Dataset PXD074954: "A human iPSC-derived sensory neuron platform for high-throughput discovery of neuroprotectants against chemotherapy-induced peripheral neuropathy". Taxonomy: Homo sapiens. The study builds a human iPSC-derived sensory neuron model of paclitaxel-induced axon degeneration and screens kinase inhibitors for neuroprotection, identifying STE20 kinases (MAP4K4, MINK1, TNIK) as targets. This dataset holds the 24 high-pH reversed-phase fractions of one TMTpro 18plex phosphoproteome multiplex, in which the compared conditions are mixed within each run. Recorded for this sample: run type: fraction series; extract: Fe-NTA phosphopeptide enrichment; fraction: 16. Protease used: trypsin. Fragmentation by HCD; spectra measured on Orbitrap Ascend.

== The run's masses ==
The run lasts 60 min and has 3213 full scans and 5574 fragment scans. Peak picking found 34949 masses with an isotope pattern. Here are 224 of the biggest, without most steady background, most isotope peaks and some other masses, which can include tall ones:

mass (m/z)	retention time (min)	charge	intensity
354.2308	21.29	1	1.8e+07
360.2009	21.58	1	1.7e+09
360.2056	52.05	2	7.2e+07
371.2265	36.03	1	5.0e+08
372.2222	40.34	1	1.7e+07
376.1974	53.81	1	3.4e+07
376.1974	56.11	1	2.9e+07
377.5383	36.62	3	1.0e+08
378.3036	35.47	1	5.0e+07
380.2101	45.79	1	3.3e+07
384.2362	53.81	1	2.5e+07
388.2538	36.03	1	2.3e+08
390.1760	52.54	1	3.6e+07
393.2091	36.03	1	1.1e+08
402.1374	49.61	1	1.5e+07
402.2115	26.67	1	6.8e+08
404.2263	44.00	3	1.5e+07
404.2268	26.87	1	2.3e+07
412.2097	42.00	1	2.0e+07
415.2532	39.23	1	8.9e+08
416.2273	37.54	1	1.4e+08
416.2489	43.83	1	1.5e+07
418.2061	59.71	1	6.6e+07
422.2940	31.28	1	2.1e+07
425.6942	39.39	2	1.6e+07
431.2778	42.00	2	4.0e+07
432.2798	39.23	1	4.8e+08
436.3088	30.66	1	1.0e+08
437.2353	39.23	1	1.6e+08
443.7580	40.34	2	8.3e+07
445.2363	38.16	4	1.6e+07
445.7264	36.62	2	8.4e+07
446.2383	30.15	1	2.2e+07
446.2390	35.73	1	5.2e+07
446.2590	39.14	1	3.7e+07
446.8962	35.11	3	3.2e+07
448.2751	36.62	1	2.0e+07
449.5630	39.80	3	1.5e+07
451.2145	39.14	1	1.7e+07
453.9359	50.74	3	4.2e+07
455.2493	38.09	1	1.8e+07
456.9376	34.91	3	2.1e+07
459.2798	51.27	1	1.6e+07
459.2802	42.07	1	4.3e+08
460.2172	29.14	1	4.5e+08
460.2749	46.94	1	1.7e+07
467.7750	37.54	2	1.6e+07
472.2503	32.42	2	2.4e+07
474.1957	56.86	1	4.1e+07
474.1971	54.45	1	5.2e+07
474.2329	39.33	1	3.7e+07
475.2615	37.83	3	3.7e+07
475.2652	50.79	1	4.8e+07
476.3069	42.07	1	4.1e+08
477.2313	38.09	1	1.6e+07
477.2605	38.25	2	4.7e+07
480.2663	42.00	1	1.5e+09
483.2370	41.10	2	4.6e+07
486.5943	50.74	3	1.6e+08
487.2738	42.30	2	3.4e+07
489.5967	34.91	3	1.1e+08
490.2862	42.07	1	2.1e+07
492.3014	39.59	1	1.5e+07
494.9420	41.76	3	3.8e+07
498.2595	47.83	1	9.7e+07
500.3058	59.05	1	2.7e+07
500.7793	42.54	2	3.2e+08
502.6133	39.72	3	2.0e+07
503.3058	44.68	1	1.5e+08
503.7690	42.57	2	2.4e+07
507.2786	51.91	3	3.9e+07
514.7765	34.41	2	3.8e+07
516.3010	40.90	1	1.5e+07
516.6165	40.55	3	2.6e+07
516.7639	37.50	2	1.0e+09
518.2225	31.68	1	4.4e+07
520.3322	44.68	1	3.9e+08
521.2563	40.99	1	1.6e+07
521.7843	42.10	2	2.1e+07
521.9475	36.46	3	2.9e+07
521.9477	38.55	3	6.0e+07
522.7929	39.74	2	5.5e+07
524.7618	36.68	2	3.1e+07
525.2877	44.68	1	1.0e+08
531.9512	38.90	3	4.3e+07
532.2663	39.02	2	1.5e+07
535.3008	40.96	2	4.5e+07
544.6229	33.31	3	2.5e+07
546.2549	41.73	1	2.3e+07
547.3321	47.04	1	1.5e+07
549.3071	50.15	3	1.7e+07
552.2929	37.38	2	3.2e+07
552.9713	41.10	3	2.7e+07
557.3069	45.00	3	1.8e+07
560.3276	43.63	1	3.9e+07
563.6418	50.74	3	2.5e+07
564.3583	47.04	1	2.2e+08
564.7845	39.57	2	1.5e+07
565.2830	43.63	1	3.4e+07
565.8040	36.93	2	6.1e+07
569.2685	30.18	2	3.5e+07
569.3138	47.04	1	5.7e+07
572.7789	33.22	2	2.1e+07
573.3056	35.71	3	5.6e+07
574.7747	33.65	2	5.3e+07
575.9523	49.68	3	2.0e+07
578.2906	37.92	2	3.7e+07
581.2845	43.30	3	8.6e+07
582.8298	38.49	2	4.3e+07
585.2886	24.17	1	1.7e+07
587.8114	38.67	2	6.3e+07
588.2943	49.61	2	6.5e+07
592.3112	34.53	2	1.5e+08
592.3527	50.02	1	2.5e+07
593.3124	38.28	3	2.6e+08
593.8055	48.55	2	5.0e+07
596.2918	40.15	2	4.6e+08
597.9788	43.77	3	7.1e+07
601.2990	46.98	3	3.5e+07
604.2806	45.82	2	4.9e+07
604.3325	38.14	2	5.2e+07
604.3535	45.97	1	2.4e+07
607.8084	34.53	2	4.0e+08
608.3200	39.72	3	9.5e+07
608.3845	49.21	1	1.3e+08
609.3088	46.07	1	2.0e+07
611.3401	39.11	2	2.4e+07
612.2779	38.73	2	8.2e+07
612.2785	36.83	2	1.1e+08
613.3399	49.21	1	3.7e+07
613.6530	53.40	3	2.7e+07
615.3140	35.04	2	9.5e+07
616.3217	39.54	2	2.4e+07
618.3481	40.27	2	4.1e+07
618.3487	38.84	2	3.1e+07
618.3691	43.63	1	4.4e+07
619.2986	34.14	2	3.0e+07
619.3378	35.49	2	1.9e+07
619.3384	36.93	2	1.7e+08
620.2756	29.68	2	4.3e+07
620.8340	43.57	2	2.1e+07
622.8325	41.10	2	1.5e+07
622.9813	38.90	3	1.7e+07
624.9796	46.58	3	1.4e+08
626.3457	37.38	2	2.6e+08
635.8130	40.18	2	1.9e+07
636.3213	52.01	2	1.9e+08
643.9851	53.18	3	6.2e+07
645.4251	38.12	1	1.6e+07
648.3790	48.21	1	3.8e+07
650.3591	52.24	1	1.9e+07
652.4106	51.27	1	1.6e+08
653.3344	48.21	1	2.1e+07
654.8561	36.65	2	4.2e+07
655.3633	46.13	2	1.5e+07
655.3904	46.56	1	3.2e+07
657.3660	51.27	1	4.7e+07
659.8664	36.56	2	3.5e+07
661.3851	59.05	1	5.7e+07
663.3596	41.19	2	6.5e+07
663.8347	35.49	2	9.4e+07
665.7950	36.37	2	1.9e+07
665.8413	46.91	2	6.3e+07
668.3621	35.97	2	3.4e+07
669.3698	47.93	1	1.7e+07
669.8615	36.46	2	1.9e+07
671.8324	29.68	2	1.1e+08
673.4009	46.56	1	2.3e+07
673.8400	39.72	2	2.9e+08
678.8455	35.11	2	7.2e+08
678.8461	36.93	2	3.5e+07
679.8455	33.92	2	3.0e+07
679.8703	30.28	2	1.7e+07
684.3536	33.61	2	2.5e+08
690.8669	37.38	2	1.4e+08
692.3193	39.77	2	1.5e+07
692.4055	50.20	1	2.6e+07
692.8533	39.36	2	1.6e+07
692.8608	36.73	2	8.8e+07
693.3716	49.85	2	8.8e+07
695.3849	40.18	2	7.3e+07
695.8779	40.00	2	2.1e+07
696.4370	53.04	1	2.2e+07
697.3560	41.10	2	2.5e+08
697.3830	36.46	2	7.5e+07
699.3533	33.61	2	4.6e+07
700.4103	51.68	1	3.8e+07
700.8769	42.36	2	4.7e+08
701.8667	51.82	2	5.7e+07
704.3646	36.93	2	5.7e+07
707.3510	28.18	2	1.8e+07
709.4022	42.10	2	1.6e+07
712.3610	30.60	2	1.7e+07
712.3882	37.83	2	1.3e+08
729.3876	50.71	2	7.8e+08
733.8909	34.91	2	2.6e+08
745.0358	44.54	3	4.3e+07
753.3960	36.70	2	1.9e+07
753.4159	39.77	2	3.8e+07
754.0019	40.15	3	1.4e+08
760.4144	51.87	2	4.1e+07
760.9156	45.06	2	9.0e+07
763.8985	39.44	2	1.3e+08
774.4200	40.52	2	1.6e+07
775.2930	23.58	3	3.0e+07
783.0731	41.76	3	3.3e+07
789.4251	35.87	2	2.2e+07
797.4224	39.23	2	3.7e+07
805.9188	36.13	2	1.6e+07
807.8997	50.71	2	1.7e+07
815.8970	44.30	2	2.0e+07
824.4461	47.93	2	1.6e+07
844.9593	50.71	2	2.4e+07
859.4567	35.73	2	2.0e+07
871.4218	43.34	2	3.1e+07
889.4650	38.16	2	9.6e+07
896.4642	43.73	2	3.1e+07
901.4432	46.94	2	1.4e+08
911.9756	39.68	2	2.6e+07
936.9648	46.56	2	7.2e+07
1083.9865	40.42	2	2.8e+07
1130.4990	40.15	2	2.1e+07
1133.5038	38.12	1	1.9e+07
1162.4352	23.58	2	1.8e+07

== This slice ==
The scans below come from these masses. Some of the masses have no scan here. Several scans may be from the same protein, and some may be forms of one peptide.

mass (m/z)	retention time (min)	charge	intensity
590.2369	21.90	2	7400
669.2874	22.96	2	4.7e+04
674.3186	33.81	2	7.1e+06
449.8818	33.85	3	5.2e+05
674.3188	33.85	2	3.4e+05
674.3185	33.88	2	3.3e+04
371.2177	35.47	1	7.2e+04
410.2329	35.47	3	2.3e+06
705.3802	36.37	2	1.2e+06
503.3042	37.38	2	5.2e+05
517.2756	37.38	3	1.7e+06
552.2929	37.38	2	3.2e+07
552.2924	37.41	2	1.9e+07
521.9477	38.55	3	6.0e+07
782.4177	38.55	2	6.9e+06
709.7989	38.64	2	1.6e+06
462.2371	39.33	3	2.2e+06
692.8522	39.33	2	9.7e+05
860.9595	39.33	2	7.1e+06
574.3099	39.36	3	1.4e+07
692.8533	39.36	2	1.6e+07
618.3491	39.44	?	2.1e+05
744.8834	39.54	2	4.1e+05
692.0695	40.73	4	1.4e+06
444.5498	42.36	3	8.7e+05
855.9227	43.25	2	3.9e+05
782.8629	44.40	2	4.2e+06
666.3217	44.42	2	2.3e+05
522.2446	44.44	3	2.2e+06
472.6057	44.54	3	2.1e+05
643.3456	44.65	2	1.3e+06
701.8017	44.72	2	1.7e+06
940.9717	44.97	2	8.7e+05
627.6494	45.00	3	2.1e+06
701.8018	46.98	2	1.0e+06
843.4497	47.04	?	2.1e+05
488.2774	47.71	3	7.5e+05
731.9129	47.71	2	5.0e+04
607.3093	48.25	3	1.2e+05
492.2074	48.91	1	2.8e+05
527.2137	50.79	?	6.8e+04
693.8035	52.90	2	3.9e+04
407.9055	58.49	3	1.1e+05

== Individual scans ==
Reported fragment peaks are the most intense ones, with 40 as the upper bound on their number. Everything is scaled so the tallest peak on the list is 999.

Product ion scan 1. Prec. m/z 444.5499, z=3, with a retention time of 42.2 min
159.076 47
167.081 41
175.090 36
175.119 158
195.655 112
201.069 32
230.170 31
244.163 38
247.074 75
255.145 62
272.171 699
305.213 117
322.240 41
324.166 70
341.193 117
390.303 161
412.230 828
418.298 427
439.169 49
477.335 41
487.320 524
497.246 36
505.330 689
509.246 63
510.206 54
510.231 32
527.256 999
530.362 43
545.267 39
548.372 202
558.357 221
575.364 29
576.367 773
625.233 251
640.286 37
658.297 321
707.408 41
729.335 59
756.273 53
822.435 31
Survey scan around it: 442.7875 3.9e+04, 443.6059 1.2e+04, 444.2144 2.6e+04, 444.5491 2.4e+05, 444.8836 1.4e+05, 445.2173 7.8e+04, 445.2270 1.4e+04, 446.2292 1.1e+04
Identified fragments:
- y1 +R, 175.119
- y2 +P, 272.171
- y3 +S(ph), 439.169
- y4 +A, 510.206
- y5 +D, 625.233
- y6 +M, 756.273
- b1 +(tmtpro)-I, 418.298
- b2 +S, 505.330
- b3 +A, 576.367
- b4 +M, 707.408
- b5 +D, 822.435
- y2-17, 255.145
- y3-98, 341.193
- y4-98, 412.230
- y5-98, 527.256
- y6-98, 658.297
- y7-98, 729.335
- b2-18, 487.320
- b3-18, 558.357
- a1, 390.303
- a2, 477.335
- a3, 548.372
- internal-SA, 159.076
- internal-MD, 247.074
- tag ion, 305.213
Assignment: (tmtpro)-ISAMDAS(ph)PR
Confidence: 99%
From: 1-phosphatidylinositol 3-phosphate 5-kinase (PIKFYVE, Q9Y2I7)

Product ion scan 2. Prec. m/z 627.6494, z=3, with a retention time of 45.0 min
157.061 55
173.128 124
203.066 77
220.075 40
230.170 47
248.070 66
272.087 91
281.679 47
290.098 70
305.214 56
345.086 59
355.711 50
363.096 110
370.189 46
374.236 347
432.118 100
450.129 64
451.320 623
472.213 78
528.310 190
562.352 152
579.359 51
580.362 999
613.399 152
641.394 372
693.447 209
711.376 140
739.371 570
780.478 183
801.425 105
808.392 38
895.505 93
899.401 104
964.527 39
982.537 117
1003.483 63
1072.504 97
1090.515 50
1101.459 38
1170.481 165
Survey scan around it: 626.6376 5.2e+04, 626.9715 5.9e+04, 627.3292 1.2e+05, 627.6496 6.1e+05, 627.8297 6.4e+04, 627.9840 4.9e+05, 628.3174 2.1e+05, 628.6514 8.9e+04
Identified fragments:
- y1 +K(tmtpro), 451.320
- y2 +E, 580.362
- y3 +L, 693.447
- y4 +S, 780.478
- y5 +D, 895.505
- y6 +S, 982.537
- b1 +(tmtpro)-S(ph), 472.213
- b4 +PGL, 739.371
- b5 +C(cam), 899.401
- b7 +SD, 1101.459
- y2-18, 562.352
- y2-18^2, 281.679
- y6-18, 964.527
- b3-98, 528.310
- b4-98, 641.394
- b5-98, 801.425
- b7-98, 1003.483
- b8-98, 1090.515
- b8-18, 1170.481
- a4, 711.376
- internal-SD, 203.066
- internal-C(cam)S-28, 220.075
- internal-C(cam)S, 248.070
- internal-SDS-18, 272.087
- internal-SDS, 290.098
- internal-C(cam)SD-18, 345.086
- internal-C(cam)SD, 363.096
- internal-C(cam)SDS, 450.129
- tag ion, 305.214
Assignment: (tmtpro)-S(ph)PGLC(cam)SDSLEK(tmtpro)
Confidence: 99%
From: Zinc finger protein 318 (ZNF318, Q5VUA4)

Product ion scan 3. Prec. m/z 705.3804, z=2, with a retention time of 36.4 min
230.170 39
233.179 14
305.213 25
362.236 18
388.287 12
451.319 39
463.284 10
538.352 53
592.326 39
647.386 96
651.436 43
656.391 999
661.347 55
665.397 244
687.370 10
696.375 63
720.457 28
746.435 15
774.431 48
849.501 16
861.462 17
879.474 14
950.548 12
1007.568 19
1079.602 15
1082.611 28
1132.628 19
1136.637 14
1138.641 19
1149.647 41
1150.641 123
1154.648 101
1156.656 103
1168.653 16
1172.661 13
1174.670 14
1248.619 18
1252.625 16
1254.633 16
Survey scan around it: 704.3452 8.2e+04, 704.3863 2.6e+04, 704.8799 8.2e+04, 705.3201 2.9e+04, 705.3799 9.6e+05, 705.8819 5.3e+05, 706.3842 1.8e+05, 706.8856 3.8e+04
Identified fragments:
- y1 +K(tmtpro), 451.319
- y2 +S, 538.352
- y3 +I, 651.436
- b1 +(tmtpro)-G, 362.236
- b2 +T, 463.284
- b3 +E, 592.326
- y4-98, 720.457
- y5-98, 849.501
- y6-98, 950.548
- b4-98, 661.347
- b5-98, 774.431
- b6-98, 861.462
- p-98^2, 656.391
- p-18^2, 696.375
- tag ion, 305.213
Assignment: (tmtpro)-GTES(ph)ISK(tmtpro)
Confidence: 98%
From: Peptidyl-prolyl cis-trans isomerase FKBP3 (FKBP3, Q00688)

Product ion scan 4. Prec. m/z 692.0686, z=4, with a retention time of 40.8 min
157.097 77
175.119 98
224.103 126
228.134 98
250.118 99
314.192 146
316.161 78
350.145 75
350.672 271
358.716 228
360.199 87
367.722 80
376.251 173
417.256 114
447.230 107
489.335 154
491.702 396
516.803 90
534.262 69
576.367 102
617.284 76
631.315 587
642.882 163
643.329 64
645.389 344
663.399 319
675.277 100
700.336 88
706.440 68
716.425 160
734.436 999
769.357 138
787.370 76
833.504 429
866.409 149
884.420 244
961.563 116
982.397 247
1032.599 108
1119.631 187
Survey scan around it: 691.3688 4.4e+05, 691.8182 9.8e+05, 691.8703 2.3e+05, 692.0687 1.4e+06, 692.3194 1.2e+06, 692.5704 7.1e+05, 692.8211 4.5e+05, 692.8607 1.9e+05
Identified fragments:
- y1 +R, 175.119
- y3 +GQ, 360.199
- y4 +S, 447.230
- y5 +S, 534.262
- y6 +P, 631.315
- y6^2, 316.161
- y9 +PSS(ph), 982.397
- y9^2, 491.702
- b1 +(tmtpro)-A, 376.251
- b2 +L, 489.335
- b3 +S, 576.367
- b4 +S, 663.399
- b5 +A, 734.436
- b6 +V, 833.504
- b7 +Q, 961.563
- b8 +A, 1032.599
- b9 +S, 1119.631
- y7-98, 700.336
- y7-98^2, 350.672
- y8-98, 787.370
- y9-98, 884.420
- y14-98^2, 675.277
- b4-18, 645.389
- b5-18, 716.425
- a5, 706.440
- internal-VQ, 228.134
Assignment: (tmtpro)-ALSSAVQASPTS(ph)PGGSPSS(ph)PSSGQR isolated at M+1
Confidence: 55%
Other candidates: (tmtpro)-ALSSAVQASPTSPGGS(ph)PSS(ph)PSSGQR isolated at M+1, probability 40%
The site of the modification is ambiguous.
From: Histone-lysine N-methyltransferase 2A (KMT2A, Q03164)

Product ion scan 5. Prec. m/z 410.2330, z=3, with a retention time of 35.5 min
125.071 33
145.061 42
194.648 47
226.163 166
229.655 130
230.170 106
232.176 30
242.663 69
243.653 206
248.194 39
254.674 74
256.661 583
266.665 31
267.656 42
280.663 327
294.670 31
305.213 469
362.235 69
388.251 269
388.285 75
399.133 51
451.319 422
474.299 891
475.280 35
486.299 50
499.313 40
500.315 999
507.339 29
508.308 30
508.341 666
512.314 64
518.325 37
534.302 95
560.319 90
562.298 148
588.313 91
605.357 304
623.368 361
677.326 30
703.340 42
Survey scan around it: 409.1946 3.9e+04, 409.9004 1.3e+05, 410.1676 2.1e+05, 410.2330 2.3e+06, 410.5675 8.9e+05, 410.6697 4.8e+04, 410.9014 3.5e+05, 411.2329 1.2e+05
Identified fragments: no ion series assigned
Assignment: unassigned

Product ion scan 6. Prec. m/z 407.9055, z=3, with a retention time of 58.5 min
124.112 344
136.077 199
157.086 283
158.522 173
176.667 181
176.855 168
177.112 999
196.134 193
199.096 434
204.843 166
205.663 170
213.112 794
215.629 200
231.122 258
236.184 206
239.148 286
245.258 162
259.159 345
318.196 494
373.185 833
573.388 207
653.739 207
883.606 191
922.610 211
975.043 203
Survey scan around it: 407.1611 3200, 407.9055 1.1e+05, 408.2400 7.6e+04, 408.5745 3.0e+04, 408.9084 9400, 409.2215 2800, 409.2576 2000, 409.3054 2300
Identified fragments: no ion series assigned
Assignment: unidentified

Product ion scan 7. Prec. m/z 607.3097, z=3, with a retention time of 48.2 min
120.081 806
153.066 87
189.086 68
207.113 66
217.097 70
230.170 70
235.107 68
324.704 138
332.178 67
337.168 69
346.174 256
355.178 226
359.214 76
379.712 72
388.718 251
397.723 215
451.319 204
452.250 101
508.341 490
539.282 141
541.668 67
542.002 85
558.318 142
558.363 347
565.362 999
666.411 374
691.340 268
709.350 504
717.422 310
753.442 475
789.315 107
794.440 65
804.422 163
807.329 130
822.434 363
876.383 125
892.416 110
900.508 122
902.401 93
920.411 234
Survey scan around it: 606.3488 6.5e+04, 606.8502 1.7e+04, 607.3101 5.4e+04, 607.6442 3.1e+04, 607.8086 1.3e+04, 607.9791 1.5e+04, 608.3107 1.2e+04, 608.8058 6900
Identified fragments:
- y1 +K(tmtpro), 451.319
- y2 +G, 508.341
- y3 +G, 565.362
- y4 +T, 666.411
- y5 +S, 753.442
- y6 +F, 900.508
- b1 +(tmtpro)-M(ox), 452.250
- b2 +S, 539.282
- b4 +S(ph)T, 807.329
- b5 +I, 920.411
- y4-18^2, 324.704
- b4-98, 709.350
- b4-18, 789.315
- b5-98, 822.434
- b5-18, 902.401
- a5, 892.416
- internal-ST, 189.086
- internal-FS-28, 207.113
- internal-FS-18, 217.097
- internal-FS, 235.107
- imm. F, 120.081
Assignment: (tmtpro)-M(ox)SS(ph)TIFSTGGK(tmtpro)
Confidence: 80%
Other candidates: (tmtpro)-M(ox)S(ph)STIFSTGGK(tmtpro), probability 15%
The site of the modification is ambiguous.
From: Serine/threonine-protein kinase PAK 2 (PAK2, Q13177)

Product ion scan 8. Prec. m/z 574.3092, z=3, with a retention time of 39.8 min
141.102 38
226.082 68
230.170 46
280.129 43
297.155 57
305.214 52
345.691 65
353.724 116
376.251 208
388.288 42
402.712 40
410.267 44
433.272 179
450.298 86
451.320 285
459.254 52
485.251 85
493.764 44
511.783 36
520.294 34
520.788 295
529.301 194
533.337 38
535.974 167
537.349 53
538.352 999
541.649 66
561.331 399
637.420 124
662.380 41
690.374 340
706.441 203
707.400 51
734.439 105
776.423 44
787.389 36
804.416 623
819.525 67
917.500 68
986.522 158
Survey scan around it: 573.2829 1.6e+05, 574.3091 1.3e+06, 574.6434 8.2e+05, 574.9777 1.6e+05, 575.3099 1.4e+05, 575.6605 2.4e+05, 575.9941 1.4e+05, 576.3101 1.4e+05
Identified fragments:
- y1 +K(tmtpro), 451.320
- y2 +S, 538.352
- y3 +V, 637.420
- y4^2 +S(ph), 402.712
- y5^2 +I, 459.254
- b1 +(tmtpro)-A, 376.251
- b2 +G, 433.272
- b3 +Q, 561.331
- b4 +E, 690.374
- b5 +N, 804.416
- b6 +I, 917.500
- y4-98, 706.441
- y4-98^2, 353.724
- y5-98, 819.525
- y5-98^2, 410.267
- b5-17, 787.389
- b7-98, 986.522
- a3, 533.337
- a4, 662.380
- a5, 776.423
- p-98^3, 541.649
- tag ion, 305.214
Assignment: (tmtpro)-AGQENIS(ph)VSK(tmtpro)
Confidence: 99%
From: Sodium/potassium-transporting ATPase subunit alpha-2 (ATP1A2, P50993)

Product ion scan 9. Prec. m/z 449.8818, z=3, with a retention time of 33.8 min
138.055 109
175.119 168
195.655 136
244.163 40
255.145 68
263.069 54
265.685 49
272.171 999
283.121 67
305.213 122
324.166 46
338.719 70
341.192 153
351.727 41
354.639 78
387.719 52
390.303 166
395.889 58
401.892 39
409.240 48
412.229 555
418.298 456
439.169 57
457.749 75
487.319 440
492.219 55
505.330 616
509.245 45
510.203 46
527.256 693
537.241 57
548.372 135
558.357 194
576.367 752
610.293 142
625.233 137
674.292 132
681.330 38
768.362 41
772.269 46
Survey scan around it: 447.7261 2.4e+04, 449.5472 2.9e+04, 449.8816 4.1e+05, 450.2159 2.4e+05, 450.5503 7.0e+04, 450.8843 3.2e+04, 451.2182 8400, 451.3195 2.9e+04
Relative to scan 1, this peptide measures about 16.00 Da heavier. Recurring here: scan 1's b1, b2, b3, y1, y2, y3, y4 and y5. Shifted by that mass: that scan's y6 to 772.269.
Identified fragments:
- y1 +R, 175.119
- y2 +P, 272.171
- y3 +S(ph), 439.169
- y4 +A, 510.203
- y5 +D, 625.233
- y6 +M(ox), 772.269
- b1 +(tmtpro)-I, 418.298
- b2 +S, 505.330
- b3 +A, 576.367
- y2-17, 255.145
- y3-98, 341.192
- y4-98, 412.229
- y5-98, 527.256
- y6-98, 674.292
- b2-18, 487.319
- b3-18, 558.357
- a1, 390.303
- a3, 548.372
- internal-M(ox)D, 263.069
- tag ion, 305.213
Assignment: (tmtpro)-ISAM(ox)DAS(ph)PR
Confidence: 99%
From: 1-phosphatidylinositol 3-phosphate 5-kinase (PIKFYVE, Q9Y2I7)

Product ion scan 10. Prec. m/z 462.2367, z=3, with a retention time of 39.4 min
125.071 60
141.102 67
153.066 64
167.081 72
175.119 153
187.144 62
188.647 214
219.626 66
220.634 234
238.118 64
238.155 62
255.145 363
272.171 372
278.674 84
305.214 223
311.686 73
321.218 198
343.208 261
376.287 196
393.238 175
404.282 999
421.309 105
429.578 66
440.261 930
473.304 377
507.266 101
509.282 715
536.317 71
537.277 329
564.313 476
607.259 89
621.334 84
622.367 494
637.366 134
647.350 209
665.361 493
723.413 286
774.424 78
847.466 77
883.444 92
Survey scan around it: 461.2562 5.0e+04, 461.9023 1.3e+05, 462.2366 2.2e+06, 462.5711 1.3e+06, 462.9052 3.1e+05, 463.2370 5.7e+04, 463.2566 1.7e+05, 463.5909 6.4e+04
Identified fragments:
- y1 +R, 175.119
- y2 +P, 272.171
- y3 +A, 343.208
- y4 +P, 440.261
- y4^2, 220.634
- y5 +S(ph), 607.259
- b1 +(tmtpro)-V, 404.282
- b2 +C(cam), 564.313
- b3 +T, 665.361
- y2-17, 255.145
- y5-98, 509.282
- y6-98, 622.367
- y6-98^2, 311.686
- y7-98, 723.413
- y8-98, 883.444
- b3-18, 647.350
- b5-98, 847.466
- a1, 376.287
- a2, 536.317
- a3, 637.366
- p-98^3, 429.578
- tag ion, 305.214
Assignment: (tmtpro)-VC(cam)TIS(ph)PAPR
Confidence: 99%
From: Protein CBFA2T2 (CBFA2T2, O43439)

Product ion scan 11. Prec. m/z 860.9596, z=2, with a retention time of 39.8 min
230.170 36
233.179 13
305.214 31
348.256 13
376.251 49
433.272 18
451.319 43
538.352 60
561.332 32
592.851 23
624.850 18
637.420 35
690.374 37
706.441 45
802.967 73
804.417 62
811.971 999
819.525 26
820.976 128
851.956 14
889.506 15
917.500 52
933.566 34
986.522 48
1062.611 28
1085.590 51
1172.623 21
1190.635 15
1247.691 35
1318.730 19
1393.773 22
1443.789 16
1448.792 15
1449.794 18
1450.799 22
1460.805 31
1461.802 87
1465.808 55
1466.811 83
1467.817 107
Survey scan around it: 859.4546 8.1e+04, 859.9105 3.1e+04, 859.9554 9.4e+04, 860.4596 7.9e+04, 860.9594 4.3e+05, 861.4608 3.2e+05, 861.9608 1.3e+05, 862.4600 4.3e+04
The same neutral mass as scan 8, at another charge and at about the same time. The peaks in common include that scan's b2, b3, b4, b5, b6, y1, y2 and y3.
Identified fragments:
- y1 +K(tmtpro), 451.319
- y2 +S, 538.352
- y3 +V, 637.420
- b1 +(tmtpro)-A, 376.251
- b2 +G, 433.272
- b3 +Q, 561.332
- b4 +E, 690.374
- b5 +N, 804.417
- b6 +I, 917.500
- y4-98, 706.441
- y5-98, 819.525
- y6-98, 933.566
- y7-98, 1062.611
- y9-98, 1247.691
- b7-98, 986.522
- b8-98, 1085.590
- b9-98, 1172.623
- a1, 348.256
- a6, 889.506
- p-98^2, 811.971
- p-18^2, 851.956
- tag ion, 305.214
Assignment: (tmtpro)-AGQENIS(ph)VSK(tmtpro)
Confidence: 99%
From: Sodium/potassium-transporting ATPase subunit alpha-2 (ATP1A2, P50993)

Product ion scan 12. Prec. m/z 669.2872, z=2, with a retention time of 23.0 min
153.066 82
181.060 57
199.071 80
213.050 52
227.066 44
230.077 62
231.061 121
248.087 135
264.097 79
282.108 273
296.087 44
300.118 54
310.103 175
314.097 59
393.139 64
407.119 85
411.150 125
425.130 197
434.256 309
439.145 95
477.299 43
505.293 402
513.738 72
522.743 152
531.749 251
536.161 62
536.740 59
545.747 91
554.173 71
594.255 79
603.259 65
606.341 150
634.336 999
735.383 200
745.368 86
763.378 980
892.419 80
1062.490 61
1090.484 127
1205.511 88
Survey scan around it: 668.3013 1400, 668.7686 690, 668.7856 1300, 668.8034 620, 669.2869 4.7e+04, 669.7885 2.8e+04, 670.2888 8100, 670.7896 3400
Identified fragments:
- y2 +DN, 248.087
- b1 +(tmtpro)-E, 434.256
- b2 +A, 505.293
- b3 +E, 634.336
- b4 +E, 763.378
- b5 +E, 892.419
- b7 +S(-h2o)E, 1090.484
- b8 +D, 1205.511
- y2-18, 230.077
- y2-17, 231.061
- b4-18, 745.368
- a2, 477.299
- a3, 606.341
- a4, 735.383
- a7, 1062.490
- internal-ES(-h2o)-18, 181.060
- internal-ES(-h2o), 199.071
- internal-S(-h2o)ED-18, 296.087
- internal-S(-h2o)ED, 314.097
Assignment: (tmtpro)-EAEEES(-h2o)EDN
Confidence: 85%
Other candidates: other, probability 15%
From: Eukaryotic translation initiation factor 4 gamma 3 (EIF4G3, O43432)

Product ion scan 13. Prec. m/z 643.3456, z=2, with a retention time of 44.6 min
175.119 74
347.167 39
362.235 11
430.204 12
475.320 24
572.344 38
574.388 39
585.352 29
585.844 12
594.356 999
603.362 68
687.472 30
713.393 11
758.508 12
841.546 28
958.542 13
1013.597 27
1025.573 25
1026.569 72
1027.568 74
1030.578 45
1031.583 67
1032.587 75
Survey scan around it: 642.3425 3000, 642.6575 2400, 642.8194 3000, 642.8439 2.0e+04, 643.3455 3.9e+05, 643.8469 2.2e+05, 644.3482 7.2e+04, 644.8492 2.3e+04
Identified fragments:
- y1 +R, 175.119
- y3 +GD, 347.167
- b1 +(tmtpro)-G, 362.235
- b2 +I, 475.320
- b3 +V, 574.388
- b4 +I, 687.472
- b5 +A, 758.508
- y4-98, 430.204
- y7-98, 713.393
- b6-98, 841.546
- b8-98, 1013.597
- p-98^2, 594.356
Assignment: (tmtpro)-GIVIAT(ph)GDR
Confidence: 99%
From: Sodium/potassium-transporting ATPase subunit alpha-2 (ATP1A2, P50993)

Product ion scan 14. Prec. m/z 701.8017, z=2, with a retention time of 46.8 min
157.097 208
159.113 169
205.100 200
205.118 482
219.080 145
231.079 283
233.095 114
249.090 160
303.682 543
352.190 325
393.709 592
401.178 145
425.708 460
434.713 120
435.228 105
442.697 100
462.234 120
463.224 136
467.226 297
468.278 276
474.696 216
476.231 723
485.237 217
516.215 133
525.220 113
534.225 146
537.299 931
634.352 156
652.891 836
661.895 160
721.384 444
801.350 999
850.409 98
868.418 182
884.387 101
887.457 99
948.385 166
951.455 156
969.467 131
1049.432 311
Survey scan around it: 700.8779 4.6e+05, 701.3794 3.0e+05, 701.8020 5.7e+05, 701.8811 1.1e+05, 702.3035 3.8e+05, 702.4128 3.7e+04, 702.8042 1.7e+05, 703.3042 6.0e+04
Identified fragments:
- y2 +SV, 205.118
- b1 +(tmtpro)-Y, 468.278
- b2-98, 537.299
- b3-98, 634.352
- b4-98, 721.384
- b4-18, 801.350
- b5-98, 868.418
- b5-18, 948.385
- b6-98, 969.467
- b6-18, 1049.432
Assignment: (tmtpro)-YS(ph)PSM(ox)TMSV
Confidence: 99%
From: Single-stranded DNA-binding protein 2 (SSBP2, P81877) (or a close relative)

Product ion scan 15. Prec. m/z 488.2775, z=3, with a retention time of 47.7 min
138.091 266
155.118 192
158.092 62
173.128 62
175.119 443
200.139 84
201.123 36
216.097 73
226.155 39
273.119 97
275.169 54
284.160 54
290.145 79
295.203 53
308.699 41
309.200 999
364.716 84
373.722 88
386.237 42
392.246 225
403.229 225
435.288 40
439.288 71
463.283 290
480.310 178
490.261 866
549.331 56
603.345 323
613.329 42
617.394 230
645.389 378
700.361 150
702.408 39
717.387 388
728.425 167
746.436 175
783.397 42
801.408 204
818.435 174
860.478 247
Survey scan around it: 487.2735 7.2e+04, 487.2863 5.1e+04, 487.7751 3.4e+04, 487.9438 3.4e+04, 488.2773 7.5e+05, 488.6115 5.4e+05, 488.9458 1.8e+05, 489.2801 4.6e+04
Identified fragments:
- y1 +R, 175.119
- y2 +D, 290.145
- y3 +L, 403.229
- y4 +S, 490.261
- y5 +L, 603.345
- y6 +N, 717.387
- y7 +T, 818.435
- b1 +(tmtpro)-S, 392.246
- b2 +A, 463.283
- b4 +S(-h2o)I, 645.389
- b5 +T, 746.436
- b6 +N, 860.478
- y1-17, 158.092
- y2-17, 273.119
- y6-17, 700.361
- y7-17, 801.408
- b5-18, 728.425
- a2, 435.288
- a4, 617.394
- internal-LS-28, 173.128
- internal-LS, 201.123
- internal-TN, 216.097
- internal-S(-h2o)IT, 284.160
Assignment: (tmtpro)-SAS(-h2o)ITNLSLDR
Confidence: 85%
Other candidates: other, probability 15%
From: 1-phosphatidylinositol 3-phosphate 5-kinase (PIKFYVE, Q9Y2I7)

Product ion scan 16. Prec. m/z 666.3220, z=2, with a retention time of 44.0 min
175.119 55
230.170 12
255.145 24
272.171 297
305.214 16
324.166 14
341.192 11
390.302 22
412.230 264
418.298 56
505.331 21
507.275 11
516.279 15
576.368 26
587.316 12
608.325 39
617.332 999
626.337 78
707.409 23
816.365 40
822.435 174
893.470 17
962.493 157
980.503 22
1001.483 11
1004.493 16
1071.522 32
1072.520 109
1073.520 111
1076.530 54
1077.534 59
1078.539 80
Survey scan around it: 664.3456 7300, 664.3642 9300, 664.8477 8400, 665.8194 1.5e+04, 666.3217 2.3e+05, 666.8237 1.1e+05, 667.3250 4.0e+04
Same neutral mass as scan 1, at another charge, but 2 min later. Shared peaks include that scan's b1, b2, b3, b4, b5, y1 and y2.
Identified fragments:
- y1 +R, 175.119
- y2 +P, 272.171
- b1 +(tmtpro)-I, 418.298
- b2 +S, 505.331
- b3 +A, 576.368
- b4 +M, 707.409
- b5 +D, 822.435
- b6 +A, 893.470
- y2-17, 255.145
- y3-98, 341.192
- y4-98, 412.230
- y8-98, 816.365
- b7-98, 962.493
- a1, 390.302
- p-98^2, 617.332
- tag ion, 305.214
Assignment: (tmtpro)-ISAMDAS(ph)PR
Confidence: 99%
From: 1-phosphatidylinositol 3-phosphate 5-kinase (PIKFYVE, Q9Y2I7)

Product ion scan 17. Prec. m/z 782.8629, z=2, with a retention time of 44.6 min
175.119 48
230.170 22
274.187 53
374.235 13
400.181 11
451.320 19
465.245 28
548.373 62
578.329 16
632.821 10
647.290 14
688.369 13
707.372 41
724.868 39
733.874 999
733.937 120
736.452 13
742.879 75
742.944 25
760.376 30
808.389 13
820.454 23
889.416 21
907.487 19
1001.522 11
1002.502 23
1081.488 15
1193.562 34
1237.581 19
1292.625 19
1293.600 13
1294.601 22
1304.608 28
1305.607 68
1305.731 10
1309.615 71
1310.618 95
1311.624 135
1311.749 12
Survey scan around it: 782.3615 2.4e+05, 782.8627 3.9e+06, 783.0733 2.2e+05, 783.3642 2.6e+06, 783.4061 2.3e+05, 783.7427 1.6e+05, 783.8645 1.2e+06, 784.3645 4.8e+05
Identified fragments:
- y1 +R, 175.119
- y2 +V, 274.187
- b1 +(tmtpro)-C(cam), 465.245
- b2 +I, 578.329
- b3 +E, 707.372
- b4 +L, 820.454
- b5 +S, 907.487
- y6-98, 647.290
- y7-98, 760.376
- y8-98, 889.416
- y9-98, 1002.502
- b8-98, 1193.562
- b9-98, 1292.625
- p-98^2, 733.874
Assignment: (tmtpro)-C(cam)IELSC(cam)GS(ph)VR
Confidence: 95%
From: Sodium/potassium-transporting ATPase subunit alpha-2 (ATP1A2, P50993)

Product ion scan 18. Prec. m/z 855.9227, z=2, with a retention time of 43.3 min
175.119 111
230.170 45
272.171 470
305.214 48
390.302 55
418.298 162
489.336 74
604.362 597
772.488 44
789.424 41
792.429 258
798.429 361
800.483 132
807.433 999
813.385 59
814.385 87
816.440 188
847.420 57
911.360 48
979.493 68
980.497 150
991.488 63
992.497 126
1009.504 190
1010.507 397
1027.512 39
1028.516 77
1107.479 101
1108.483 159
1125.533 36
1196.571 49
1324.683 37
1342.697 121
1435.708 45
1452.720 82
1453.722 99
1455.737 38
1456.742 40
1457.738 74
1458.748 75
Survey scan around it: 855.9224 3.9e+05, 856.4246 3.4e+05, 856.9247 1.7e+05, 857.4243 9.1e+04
Identified fragments:
- y1 +R, 175.119
- y2 +P, 272.171
- y9, 911.360
- y11 +PV, 1107.479
- b1 +(tmtpro)-L, 418.298
- b2 +A, 489.336
- b3 +D, 604.362
- b5 +PV, 800.483
- y9-98, 813.385
- y11-98, 1009.504
- a1, 390.302
- a5, 772.488
- tag ion, 305.214
Assignment: (tmtpro)-LADPVPSGGSSS(ph)PR
Confidence: 70%
Other candidates: (tmtpro)-LADPVPSGGSS(ph)SPR, probability 5%; (tmtpro)-LADPVPSGGS(ph)SSPR, probability 5%; other, probability 20%
The site of the modification is ambiguous.
From: Methyl-CpG-binding domain protein 6 (MBD6, Q96DN6)

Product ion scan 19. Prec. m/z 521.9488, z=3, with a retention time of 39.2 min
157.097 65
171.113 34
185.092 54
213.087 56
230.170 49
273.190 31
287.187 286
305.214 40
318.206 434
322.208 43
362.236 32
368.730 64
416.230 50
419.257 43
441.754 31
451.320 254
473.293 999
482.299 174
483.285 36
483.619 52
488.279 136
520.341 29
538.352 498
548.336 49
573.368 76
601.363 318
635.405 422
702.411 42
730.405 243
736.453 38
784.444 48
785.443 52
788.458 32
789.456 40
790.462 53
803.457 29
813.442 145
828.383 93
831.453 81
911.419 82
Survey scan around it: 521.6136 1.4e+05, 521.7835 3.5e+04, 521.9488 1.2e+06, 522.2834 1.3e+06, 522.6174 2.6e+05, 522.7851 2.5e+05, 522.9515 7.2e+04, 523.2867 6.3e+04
Identified fragments:
- y1 +K(tmtpro), 451.320
- y2 +S, 538.352
- y3 +P, 635.405
- y3^2, 318.206
- y4 +T, 736.453
- y4^2, 368.730
- b1 +(tmtpro)-G, 362.236
- b2 +G, 419.257
- b5 +S(ph)LE, 828.383
- y2-18, 520.341
- b3-98, 488.279
- b4-98, 601.363
- b5-98, 730.405
- b6-98, 831.453
- b6-18, 911.419
- internal-PS-28, 157.097
- internal-PS, 185.092
- tag ion, 305.214
Assignment: (tmtpro)-GGS(ph)LETPSK(tmtpro)
Confidence: 99%
From: Immunoglobulin-like domain-containing receptor 2 (ILDR2, Q71H61)

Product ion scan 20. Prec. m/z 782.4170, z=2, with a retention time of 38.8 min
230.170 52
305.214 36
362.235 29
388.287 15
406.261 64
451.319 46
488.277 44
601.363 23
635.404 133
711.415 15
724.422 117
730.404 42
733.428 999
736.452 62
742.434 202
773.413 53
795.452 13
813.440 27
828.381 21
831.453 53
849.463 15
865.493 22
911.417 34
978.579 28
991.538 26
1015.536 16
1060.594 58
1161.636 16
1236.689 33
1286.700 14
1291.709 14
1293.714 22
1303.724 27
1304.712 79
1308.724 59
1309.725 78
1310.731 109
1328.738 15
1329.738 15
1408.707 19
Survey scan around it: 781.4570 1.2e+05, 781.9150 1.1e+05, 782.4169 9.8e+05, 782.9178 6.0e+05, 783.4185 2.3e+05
The same neutral mass as scan 19, at another charge and at about the same time. Shared peaks include scan 19's b1, b5, y1, y3 and y4.
Identified fragments:
- y1 +K(tmtpro), 451.319
- y3 +PS, 635.404
- y4 +T, 736.452
- y5 +E, 865.493
- y6 +L, 978.579
- b1 +(tmtpro)-G, 362.235
- b5, 828.381
- b3-98, 488.277
- b4-98, 601.363
- b5-98, 730.404
- b6-98, 831.453
- b6-18, 911.417
- b8-98, 1015.536
- p-98^2, 733.428
- p-18^2, 773.413
- tag ion, 305.214
Assignment: (tmtpro)-GGS(ph)LETPSK(tmtpro)
Confidence: 99%
From: Immunoglobulin-like domain-containing receptor 2 (ILDR2, Q71H61)

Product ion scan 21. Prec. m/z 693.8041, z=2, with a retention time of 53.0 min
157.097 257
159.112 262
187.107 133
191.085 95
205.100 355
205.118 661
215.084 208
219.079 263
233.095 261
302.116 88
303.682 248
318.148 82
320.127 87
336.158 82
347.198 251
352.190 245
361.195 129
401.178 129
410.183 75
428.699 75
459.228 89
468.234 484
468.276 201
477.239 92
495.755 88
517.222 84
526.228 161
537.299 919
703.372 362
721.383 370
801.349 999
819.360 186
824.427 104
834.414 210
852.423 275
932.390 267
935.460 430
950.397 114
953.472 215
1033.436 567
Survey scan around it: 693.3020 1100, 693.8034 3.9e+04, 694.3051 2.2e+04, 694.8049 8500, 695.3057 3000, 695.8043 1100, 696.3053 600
Identified fragments:
- y2 +SV, 205.118
- y3 +M, 336.158
- b1 +(tmtpro)-Y, 468.276
- b4 +S(ph)PS, 819.360
- b5 +M, 950.397
- y2-18, 187.107
- y3-18, 318.148
- b2-98, 537.299
- b4-98, 721.383
- b4-18, 801.349
- b5-98, 852.423
- b5-18, 932.390
- b6-98, 953.472
- b6-18, 1033.436
- internal-SM-28, 191.085
- internal-MT-28, 205.100
- internal-MT-18, 215.084
- internal-SM, 219.079
- internal-MT, 233.095
- internal-SMT-18, 302.116
- internal-SMT, 320.127
Assignment: (tmtpro)-YS(ph)PSMTMSV
Confidence: 99%
From: Single-stranded DNA-binding protein 2 (SSBP2, P81877) (or a close relative)

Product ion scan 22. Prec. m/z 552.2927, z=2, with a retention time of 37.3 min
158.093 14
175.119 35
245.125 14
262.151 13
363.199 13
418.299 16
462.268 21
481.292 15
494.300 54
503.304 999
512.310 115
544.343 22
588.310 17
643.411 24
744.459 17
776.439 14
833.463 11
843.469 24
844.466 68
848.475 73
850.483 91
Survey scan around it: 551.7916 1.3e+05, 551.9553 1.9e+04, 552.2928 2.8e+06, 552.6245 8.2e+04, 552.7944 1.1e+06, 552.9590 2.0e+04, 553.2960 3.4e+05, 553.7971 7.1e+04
Identified fragments:
- y1 +R, 175.119
- y2 +S, 262.151
- y3 +T, 363.199
- y4 +V, 462.268
- b1 +(tmtpro)-I, 418.299
- y1-17, 158.093
- y2-17, 245.125
- y6-98, 588.310
- b3-98, 544.343
- b4-98, 643.411
- b5-98, 744.459
- p-98^2, 503.304
Assignment: (tmtpro)-IGS(ph)VTSR
Confidence: 95%
From: Plakophilin-4 (PKP4, Q99569)

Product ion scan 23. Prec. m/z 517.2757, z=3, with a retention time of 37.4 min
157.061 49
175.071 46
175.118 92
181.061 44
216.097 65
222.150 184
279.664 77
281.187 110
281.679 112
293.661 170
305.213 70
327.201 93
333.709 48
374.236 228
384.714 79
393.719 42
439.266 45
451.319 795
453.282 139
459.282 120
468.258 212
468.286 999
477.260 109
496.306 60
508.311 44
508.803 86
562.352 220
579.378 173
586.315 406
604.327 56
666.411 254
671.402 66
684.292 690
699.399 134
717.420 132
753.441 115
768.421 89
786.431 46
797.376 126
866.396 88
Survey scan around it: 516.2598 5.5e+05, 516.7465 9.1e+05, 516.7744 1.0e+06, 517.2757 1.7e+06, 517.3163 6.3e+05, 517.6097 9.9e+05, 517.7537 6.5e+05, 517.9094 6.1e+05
Identified fragments:
- y1 +K(tmtpro), 451.319
- y2 +Q, 579.378
- y3 +S, 666.411
- y3^2, 333.709
- y4 +S, 753.441
- b3 +(tmtpro)-S(ph)PD, 684.292
- b4 +L, 797.376
- y2-17, 562.352
- y2-17^2, 281.679
- b3-98, 586.315
- b4-98, 699.399
- b5-98, 786.431
- b5-18, 866.396
- internal-SS-18, 157.061
- internal-SS, 175.071
- internal-SQ, 216.097
- tag ion, 305.213
Assignment: (tmtpro)-S(ph)PDLSSQK(tmtpro)
Confidence: 99%
From: 1-phosphatidylinositol 3-phosphate 5-kinase (PIKFYVE, Q9Y2I7)

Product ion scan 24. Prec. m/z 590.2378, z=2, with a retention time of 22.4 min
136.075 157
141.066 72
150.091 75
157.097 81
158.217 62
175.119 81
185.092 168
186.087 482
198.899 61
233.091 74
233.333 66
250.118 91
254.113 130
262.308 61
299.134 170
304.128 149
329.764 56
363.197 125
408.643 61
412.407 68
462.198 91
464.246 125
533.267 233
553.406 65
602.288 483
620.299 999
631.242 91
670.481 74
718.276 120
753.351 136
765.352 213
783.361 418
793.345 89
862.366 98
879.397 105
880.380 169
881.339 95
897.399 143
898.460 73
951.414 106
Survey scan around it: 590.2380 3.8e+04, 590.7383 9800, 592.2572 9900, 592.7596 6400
Identified fragments:
- y1 +R, 175.119
- y3 +ST, 363.197
- y4 +T, 464.246
- y5 +S(ph), 631.242
- y6 +S, 718.276
- y7 +Y, 881.339
- b2 +(ac)-AA, 185.092
- b3 +N, 299.134
- b4 +Y, 462.198
- y5-98, 533.267
- y6-98, 620.299
- y7-98, 783.361
- y8-98, 897.399
- a2, 157.097
- internal-AN, 186.087
- imm. Y, 136.075
Assignment: (ac)-AANYSS(ph)TSTR
Confidence: 95%
From: Transmembrane protein 43 (TMEM43, Q9BTV4)

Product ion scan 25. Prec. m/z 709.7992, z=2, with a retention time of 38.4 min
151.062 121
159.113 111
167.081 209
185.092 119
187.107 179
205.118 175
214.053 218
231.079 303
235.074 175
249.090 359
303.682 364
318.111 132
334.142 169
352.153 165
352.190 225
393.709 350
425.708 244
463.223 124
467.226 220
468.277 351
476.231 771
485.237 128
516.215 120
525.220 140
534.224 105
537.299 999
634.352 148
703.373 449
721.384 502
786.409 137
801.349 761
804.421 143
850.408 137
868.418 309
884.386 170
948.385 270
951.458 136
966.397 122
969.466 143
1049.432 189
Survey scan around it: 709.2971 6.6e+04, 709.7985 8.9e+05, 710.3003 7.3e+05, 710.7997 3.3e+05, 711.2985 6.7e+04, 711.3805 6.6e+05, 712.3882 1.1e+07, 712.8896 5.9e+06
Identified fragments:
- y2 +SV, 205.118
- y3 +M(ox), 352.153
- b1 +(tmtpro)-Y, 468.277
- b5, 966.397
- y2-18, 187.107
- y3-18, 334.142
- b2-98, 537.299
- b3-98, 634.352
- b4-98, 721.384
- b4-18, 801.349
- b5-98, 868.418
- b5-18, 948.385
- b6-98, 969.466
- b6-18, 1049.432
- internal-PS-18, 167.081
- internal-PS, 185.092
- internal-M(ox)T-18, 231.079
- internal-SM(ox), 235.074
- internal-M(ox)T, 249.090
Assignment: (tmtpro)-YS(ph)PSM(ox)TM(ox)SV
Confidence: 99%
From: Single-stranded DNA-binding protein 2 (SSBP2, P81877) (or a close relative)

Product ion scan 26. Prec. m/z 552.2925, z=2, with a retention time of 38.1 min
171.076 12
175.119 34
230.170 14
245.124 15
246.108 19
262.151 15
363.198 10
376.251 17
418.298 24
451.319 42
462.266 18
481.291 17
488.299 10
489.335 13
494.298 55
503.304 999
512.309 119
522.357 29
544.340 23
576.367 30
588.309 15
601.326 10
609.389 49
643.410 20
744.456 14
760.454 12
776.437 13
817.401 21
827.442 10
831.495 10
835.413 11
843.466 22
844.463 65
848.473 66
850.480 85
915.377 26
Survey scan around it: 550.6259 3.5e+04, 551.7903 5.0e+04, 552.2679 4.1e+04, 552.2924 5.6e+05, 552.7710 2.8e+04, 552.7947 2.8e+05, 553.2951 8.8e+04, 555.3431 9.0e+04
Same precursor as scan 22. The peaks in common include that scan's b1, y1, y2, y3 and y4.
Identified fragments:
- y1 +R, 175.119
- y2 +S, 262.151
- y3 +T, 363.198
- y4 +V, 462.266
- b1 +(tmtpro)-I, 418.298
- y2-17, 245.124
- y6-98, 588.309
- b3-98, 544.340
- b4-98, 643.410
- b5-98, 744.456
- b6-98, 831.495
- p-98^2, 503.304
Assignment: (tmtpro)-IGS(ph)VTSR
Confidence: 99%
From: Plakophilin-4 (PKP4, Q99569)

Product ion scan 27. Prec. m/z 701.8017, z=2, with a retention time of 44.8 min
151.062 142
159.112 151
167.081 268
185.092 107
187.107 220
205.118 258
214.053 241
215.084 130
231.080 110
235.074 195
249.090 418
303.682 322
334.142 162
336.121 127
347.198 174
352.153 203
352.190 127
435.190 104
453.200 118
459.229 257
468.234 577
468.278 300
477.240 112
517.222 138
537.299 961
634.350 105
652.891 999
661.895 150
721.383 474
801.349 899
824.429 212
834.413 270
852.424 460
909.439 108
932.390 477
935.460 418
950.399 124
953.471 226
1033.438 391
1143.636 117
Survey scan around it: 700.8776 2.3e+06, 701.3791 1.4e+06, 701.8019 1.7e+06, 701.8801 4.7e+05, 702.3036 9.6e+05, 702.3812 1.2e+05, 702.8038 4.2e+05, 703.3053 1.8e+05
Against scan 25, the neutral mass is about 16.00 Da lighter. Shared peaks include that scan's b1, y2 and y3. Shifted by that mass: scan 25's b5 to 950.399.
Identified fragments:
- y2 +SV, 205.118
- y3 +M(ox), 352.153
- y4 +T, 453.200
- b1 +(tmtpro)-Y, 468.278
- b5, 950.399
- y2-18, 187.107
- y3-18, 334.142
- y4-18, 435.190
- b2-98, 537.299
- b3-98, 634.350
- b4-98, 721.383
- b4-18, 801.349
- b5-98, 852.424
- b5-18, 932.390
- b6-98, 953.471
- b6-18, 1033.438
- internal-PS-18, 167.081
- internal-PS, 185.092
- internal-TM(ox)-18, 231.080
- internal-M(ox)S, 235.074
- internal-TM(ox), 249.090
- internal-TM(ox)S, 336.121
Assignment: (tmtpro)-YS(ph)PSMTM(ox)SV
Confidence: 99%
From: Single-stranded DNA-binding protein 2 (SSBP2, P81877) (or a close relative)

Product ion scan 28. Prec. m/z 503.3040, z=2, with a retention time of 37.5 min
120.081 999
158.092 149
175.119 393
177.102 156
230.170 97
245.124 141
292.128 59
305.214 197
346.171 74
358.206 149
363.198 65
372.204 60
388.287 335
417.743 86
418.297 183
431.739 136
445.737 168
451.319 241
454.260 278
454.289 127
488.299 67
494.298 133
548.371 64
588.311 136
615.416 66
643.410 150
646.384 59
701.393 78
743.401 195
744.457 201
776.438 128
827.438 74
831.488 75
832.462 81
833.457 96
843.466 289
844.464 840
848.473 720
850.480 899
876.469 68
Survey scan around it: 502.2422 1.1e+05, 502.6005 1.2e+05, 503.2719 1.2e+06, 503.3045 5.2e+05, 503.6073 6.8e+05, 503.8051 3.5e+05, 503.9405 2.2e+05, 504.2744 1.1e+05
Compared with scan 26, the neutral mass is about 97.98 Da lighter. The peaks in common include that scan's b1, y1 and y3.
Identified fragments:
- y1 +R, 175.119
- y3 +TS, 363.198
- y6 +GS(-h2o)V, 588.311
- b1 +(tmtpro)-I, 418.297
- b4 +GS(-h2o)V, 643.410
- b5 +T, 744.457
- b6 +S, 831.488
- y1-17, 158.092
- y2-17, 245.124
- y3-17, 346.171
- a4, 615.416
- p-18^2, 494.298
- tag ion, 305.214
Assignment: (tmtpro)-IGS(-h2o)VTSR
Confidence: 85%
Other candidates: other, probability 15%
From: Plakophilin-4 (PKP4, Q99569)

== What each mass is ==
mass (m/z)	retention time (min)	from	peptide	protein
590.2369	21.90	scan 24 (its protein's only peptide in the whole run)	(ac)-AANYSS(ph)TSTR	TMEM43 (rests on one peptide)
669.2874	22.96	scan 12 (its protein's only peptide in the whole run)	(tmtpro)-EAEEES(-h2o)EDN	EIF4G3 (rests on one peptide)
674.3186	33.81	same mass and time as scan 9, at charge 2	(tmtpro)-ISAM(ox)DAS(ph)PR	PIKFYVE
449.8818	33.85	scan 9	(tmtpro)-ISAM(ox)DAS(ph)PR	PIKFYVE
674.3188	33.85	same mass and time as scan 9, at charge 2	(tmtpro)-ISAM(ox)DAS(ph)PR	PIKFYVE
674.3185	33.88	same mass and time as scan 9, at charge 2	(tmtpro)-ISAM(ox)DAS(ph)PR	PIKFYVE
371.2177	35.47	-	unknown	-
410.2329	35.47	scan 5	unknown	-
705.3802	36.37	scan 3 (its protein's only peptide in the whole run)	(tmtpro)-GTES(ph)ISK(tmtpro)	FKBP3 (rests on one peptide)
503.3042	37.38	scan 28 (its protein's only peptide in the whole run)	(tmtpro)-IGS(-h2o)VTSR	PKP4 (rests on one peptide)
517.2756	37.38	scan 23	(tmtpro)-S(ph)PDLSSQK(tmtpro)	PIKFYVE
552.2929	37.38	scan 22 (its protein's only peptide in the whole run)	(tmtpro)-IGS(ph)VTSR	PKP4 (rests on one peptide)
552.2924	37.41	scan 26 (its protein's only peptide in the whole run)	(tmtpro)-IGS(ph)VTSR	PKP4 (rests on one peptide)
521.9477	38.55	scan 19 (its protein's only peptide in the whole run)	(tmtpro)-GGS(ph)LETPSK(tmtpro)	ILDR2 (rests on one peptide)
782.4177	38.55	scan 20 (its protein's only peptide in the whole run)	(tmtpro)-GGS(ph)LETPSK(tmtpro)	ILDR2 (rests on one peptide)
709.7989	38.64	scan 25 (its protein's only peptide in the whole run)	(tmtpro)-YS(ph)PSM(ox)TM(ox)SV	SSBP2 (or a close relative) (rests on one peptide)
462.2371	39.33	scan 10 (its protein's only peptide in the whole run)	(tmtpro)-VC(cam)TIS(ph)PAPR	CBFA2T2 (rests on one peptide)
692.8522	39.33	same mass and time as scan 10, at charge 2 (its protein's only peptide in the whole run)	(tmtpro)-VC(cam)TIS(ph)PAPR	CBFA2T2 (rests on one peptide)
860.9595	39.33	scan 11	(tmtpro)-AGQENIS(ph)VSK(tmtpro)	ATP1A2
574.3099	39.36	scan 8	(tmtpro)-AGQENIS(ph)VSK(tmtpro)	ATP1A2
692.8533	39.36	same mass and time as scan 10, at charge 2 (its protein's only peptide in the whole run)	(tmtpro)-VC(cam)TIS(ph)PAPR	CBFA2T2 (rests on one peptide)
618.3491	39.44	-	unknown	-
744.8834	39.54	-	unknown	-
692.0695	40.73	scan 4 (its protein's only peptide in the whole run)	(tmtpro)-ALSSAVQASPTS(ph)PGGSPSS(ph)PSSGQR isolated at M+1 (site uncertain)	KMT2A (rests on one peptide)
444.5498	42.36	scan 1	(tmtpro)-ISAMDAS(ph)PR	PIKFYVE
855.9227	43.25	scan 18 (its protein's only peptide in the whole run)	(tmtpro)-LADPVPSGGSSS(ph)PR (site uncertain)	MBD6 (rests on one peptide)
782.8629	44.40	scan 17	(tmtpro)-C(cam)IELSC(cam)GS(ph)VR	ATP1A2
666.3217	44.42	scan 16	(tmtpro)-ISAMDAS(ph)PR	PIKFYVE
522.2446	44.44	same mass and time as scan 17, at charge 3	(tmtpro)-C(cam)IELSC(cam)GS(ph)VR	ATP1A2
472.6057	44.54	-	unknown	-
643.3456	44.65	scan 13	(tmtpro)-GIVIAT(ph)GDR	ATP1A2
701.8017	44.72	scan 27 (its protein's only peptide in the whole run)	(tmtpro)-YS(ph)PSMTM(ox)SV	SSBP2 (or a close relative) (rests on one peptide)
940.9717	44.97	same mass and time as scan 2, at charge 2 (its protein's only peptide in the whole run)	(tmtpro)-S(ph)PGLC(cam)SDSLEK(tmtpro)	ZNF318 (rests on one peptide)
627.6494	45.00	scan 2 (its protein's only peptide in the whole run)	(tmtpro)-S(ph)PGLC(cam)SDSLEK(tmtpro)	ZNF318 (rests on one peptide)
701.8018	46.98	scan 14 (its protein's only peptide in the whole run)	(tmtpro)-YS(ph)PSM(ox)TMSV	SSBP2 (or a close relative) (rests on one peptide)
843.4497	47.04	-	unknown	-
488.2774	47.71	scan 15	(tmtpro)-SAS(-h2o)ITNLSLDR	PIKFYVE
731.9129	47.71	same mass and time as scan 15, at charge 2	(tmtpro)-SAS(-h2o)ITNLSLDR	PIKFYVE
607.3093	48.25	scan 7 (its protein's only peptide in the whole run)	(tmtpro)-M(ox)SS(ph)TIFSTGGK(tmtpro) (site uncertain)	PAK2 (rests on one peptide)
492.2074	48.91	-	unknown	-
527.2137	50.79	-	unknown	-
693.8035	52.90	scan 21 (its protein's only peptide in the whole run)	(tmtpro)-YS(ph)PSMTMSV	SSBP2 (or a close relative) (rests on one peptide)
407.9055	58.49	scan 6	unknown	-

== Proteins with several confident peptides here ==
- Scans 1, 9, 15, 16 and 23: 3 peptides of 1-phosphatidylinositol 3-phosphate 5-kinase (PIKFYVE, Q9Y2I7). These scans cover residues 305-315, 1538-1546 and 1754-1761 of its 2098 residues.
- Scans 8, 11, 13 and 17: 3 peptides of Sodium/potassium-transporting ATPase subunit alpha-2 (ATP1A2, P50993). These scans cover residues 254-262, 433-442 and 457-466 of its 1020 residues.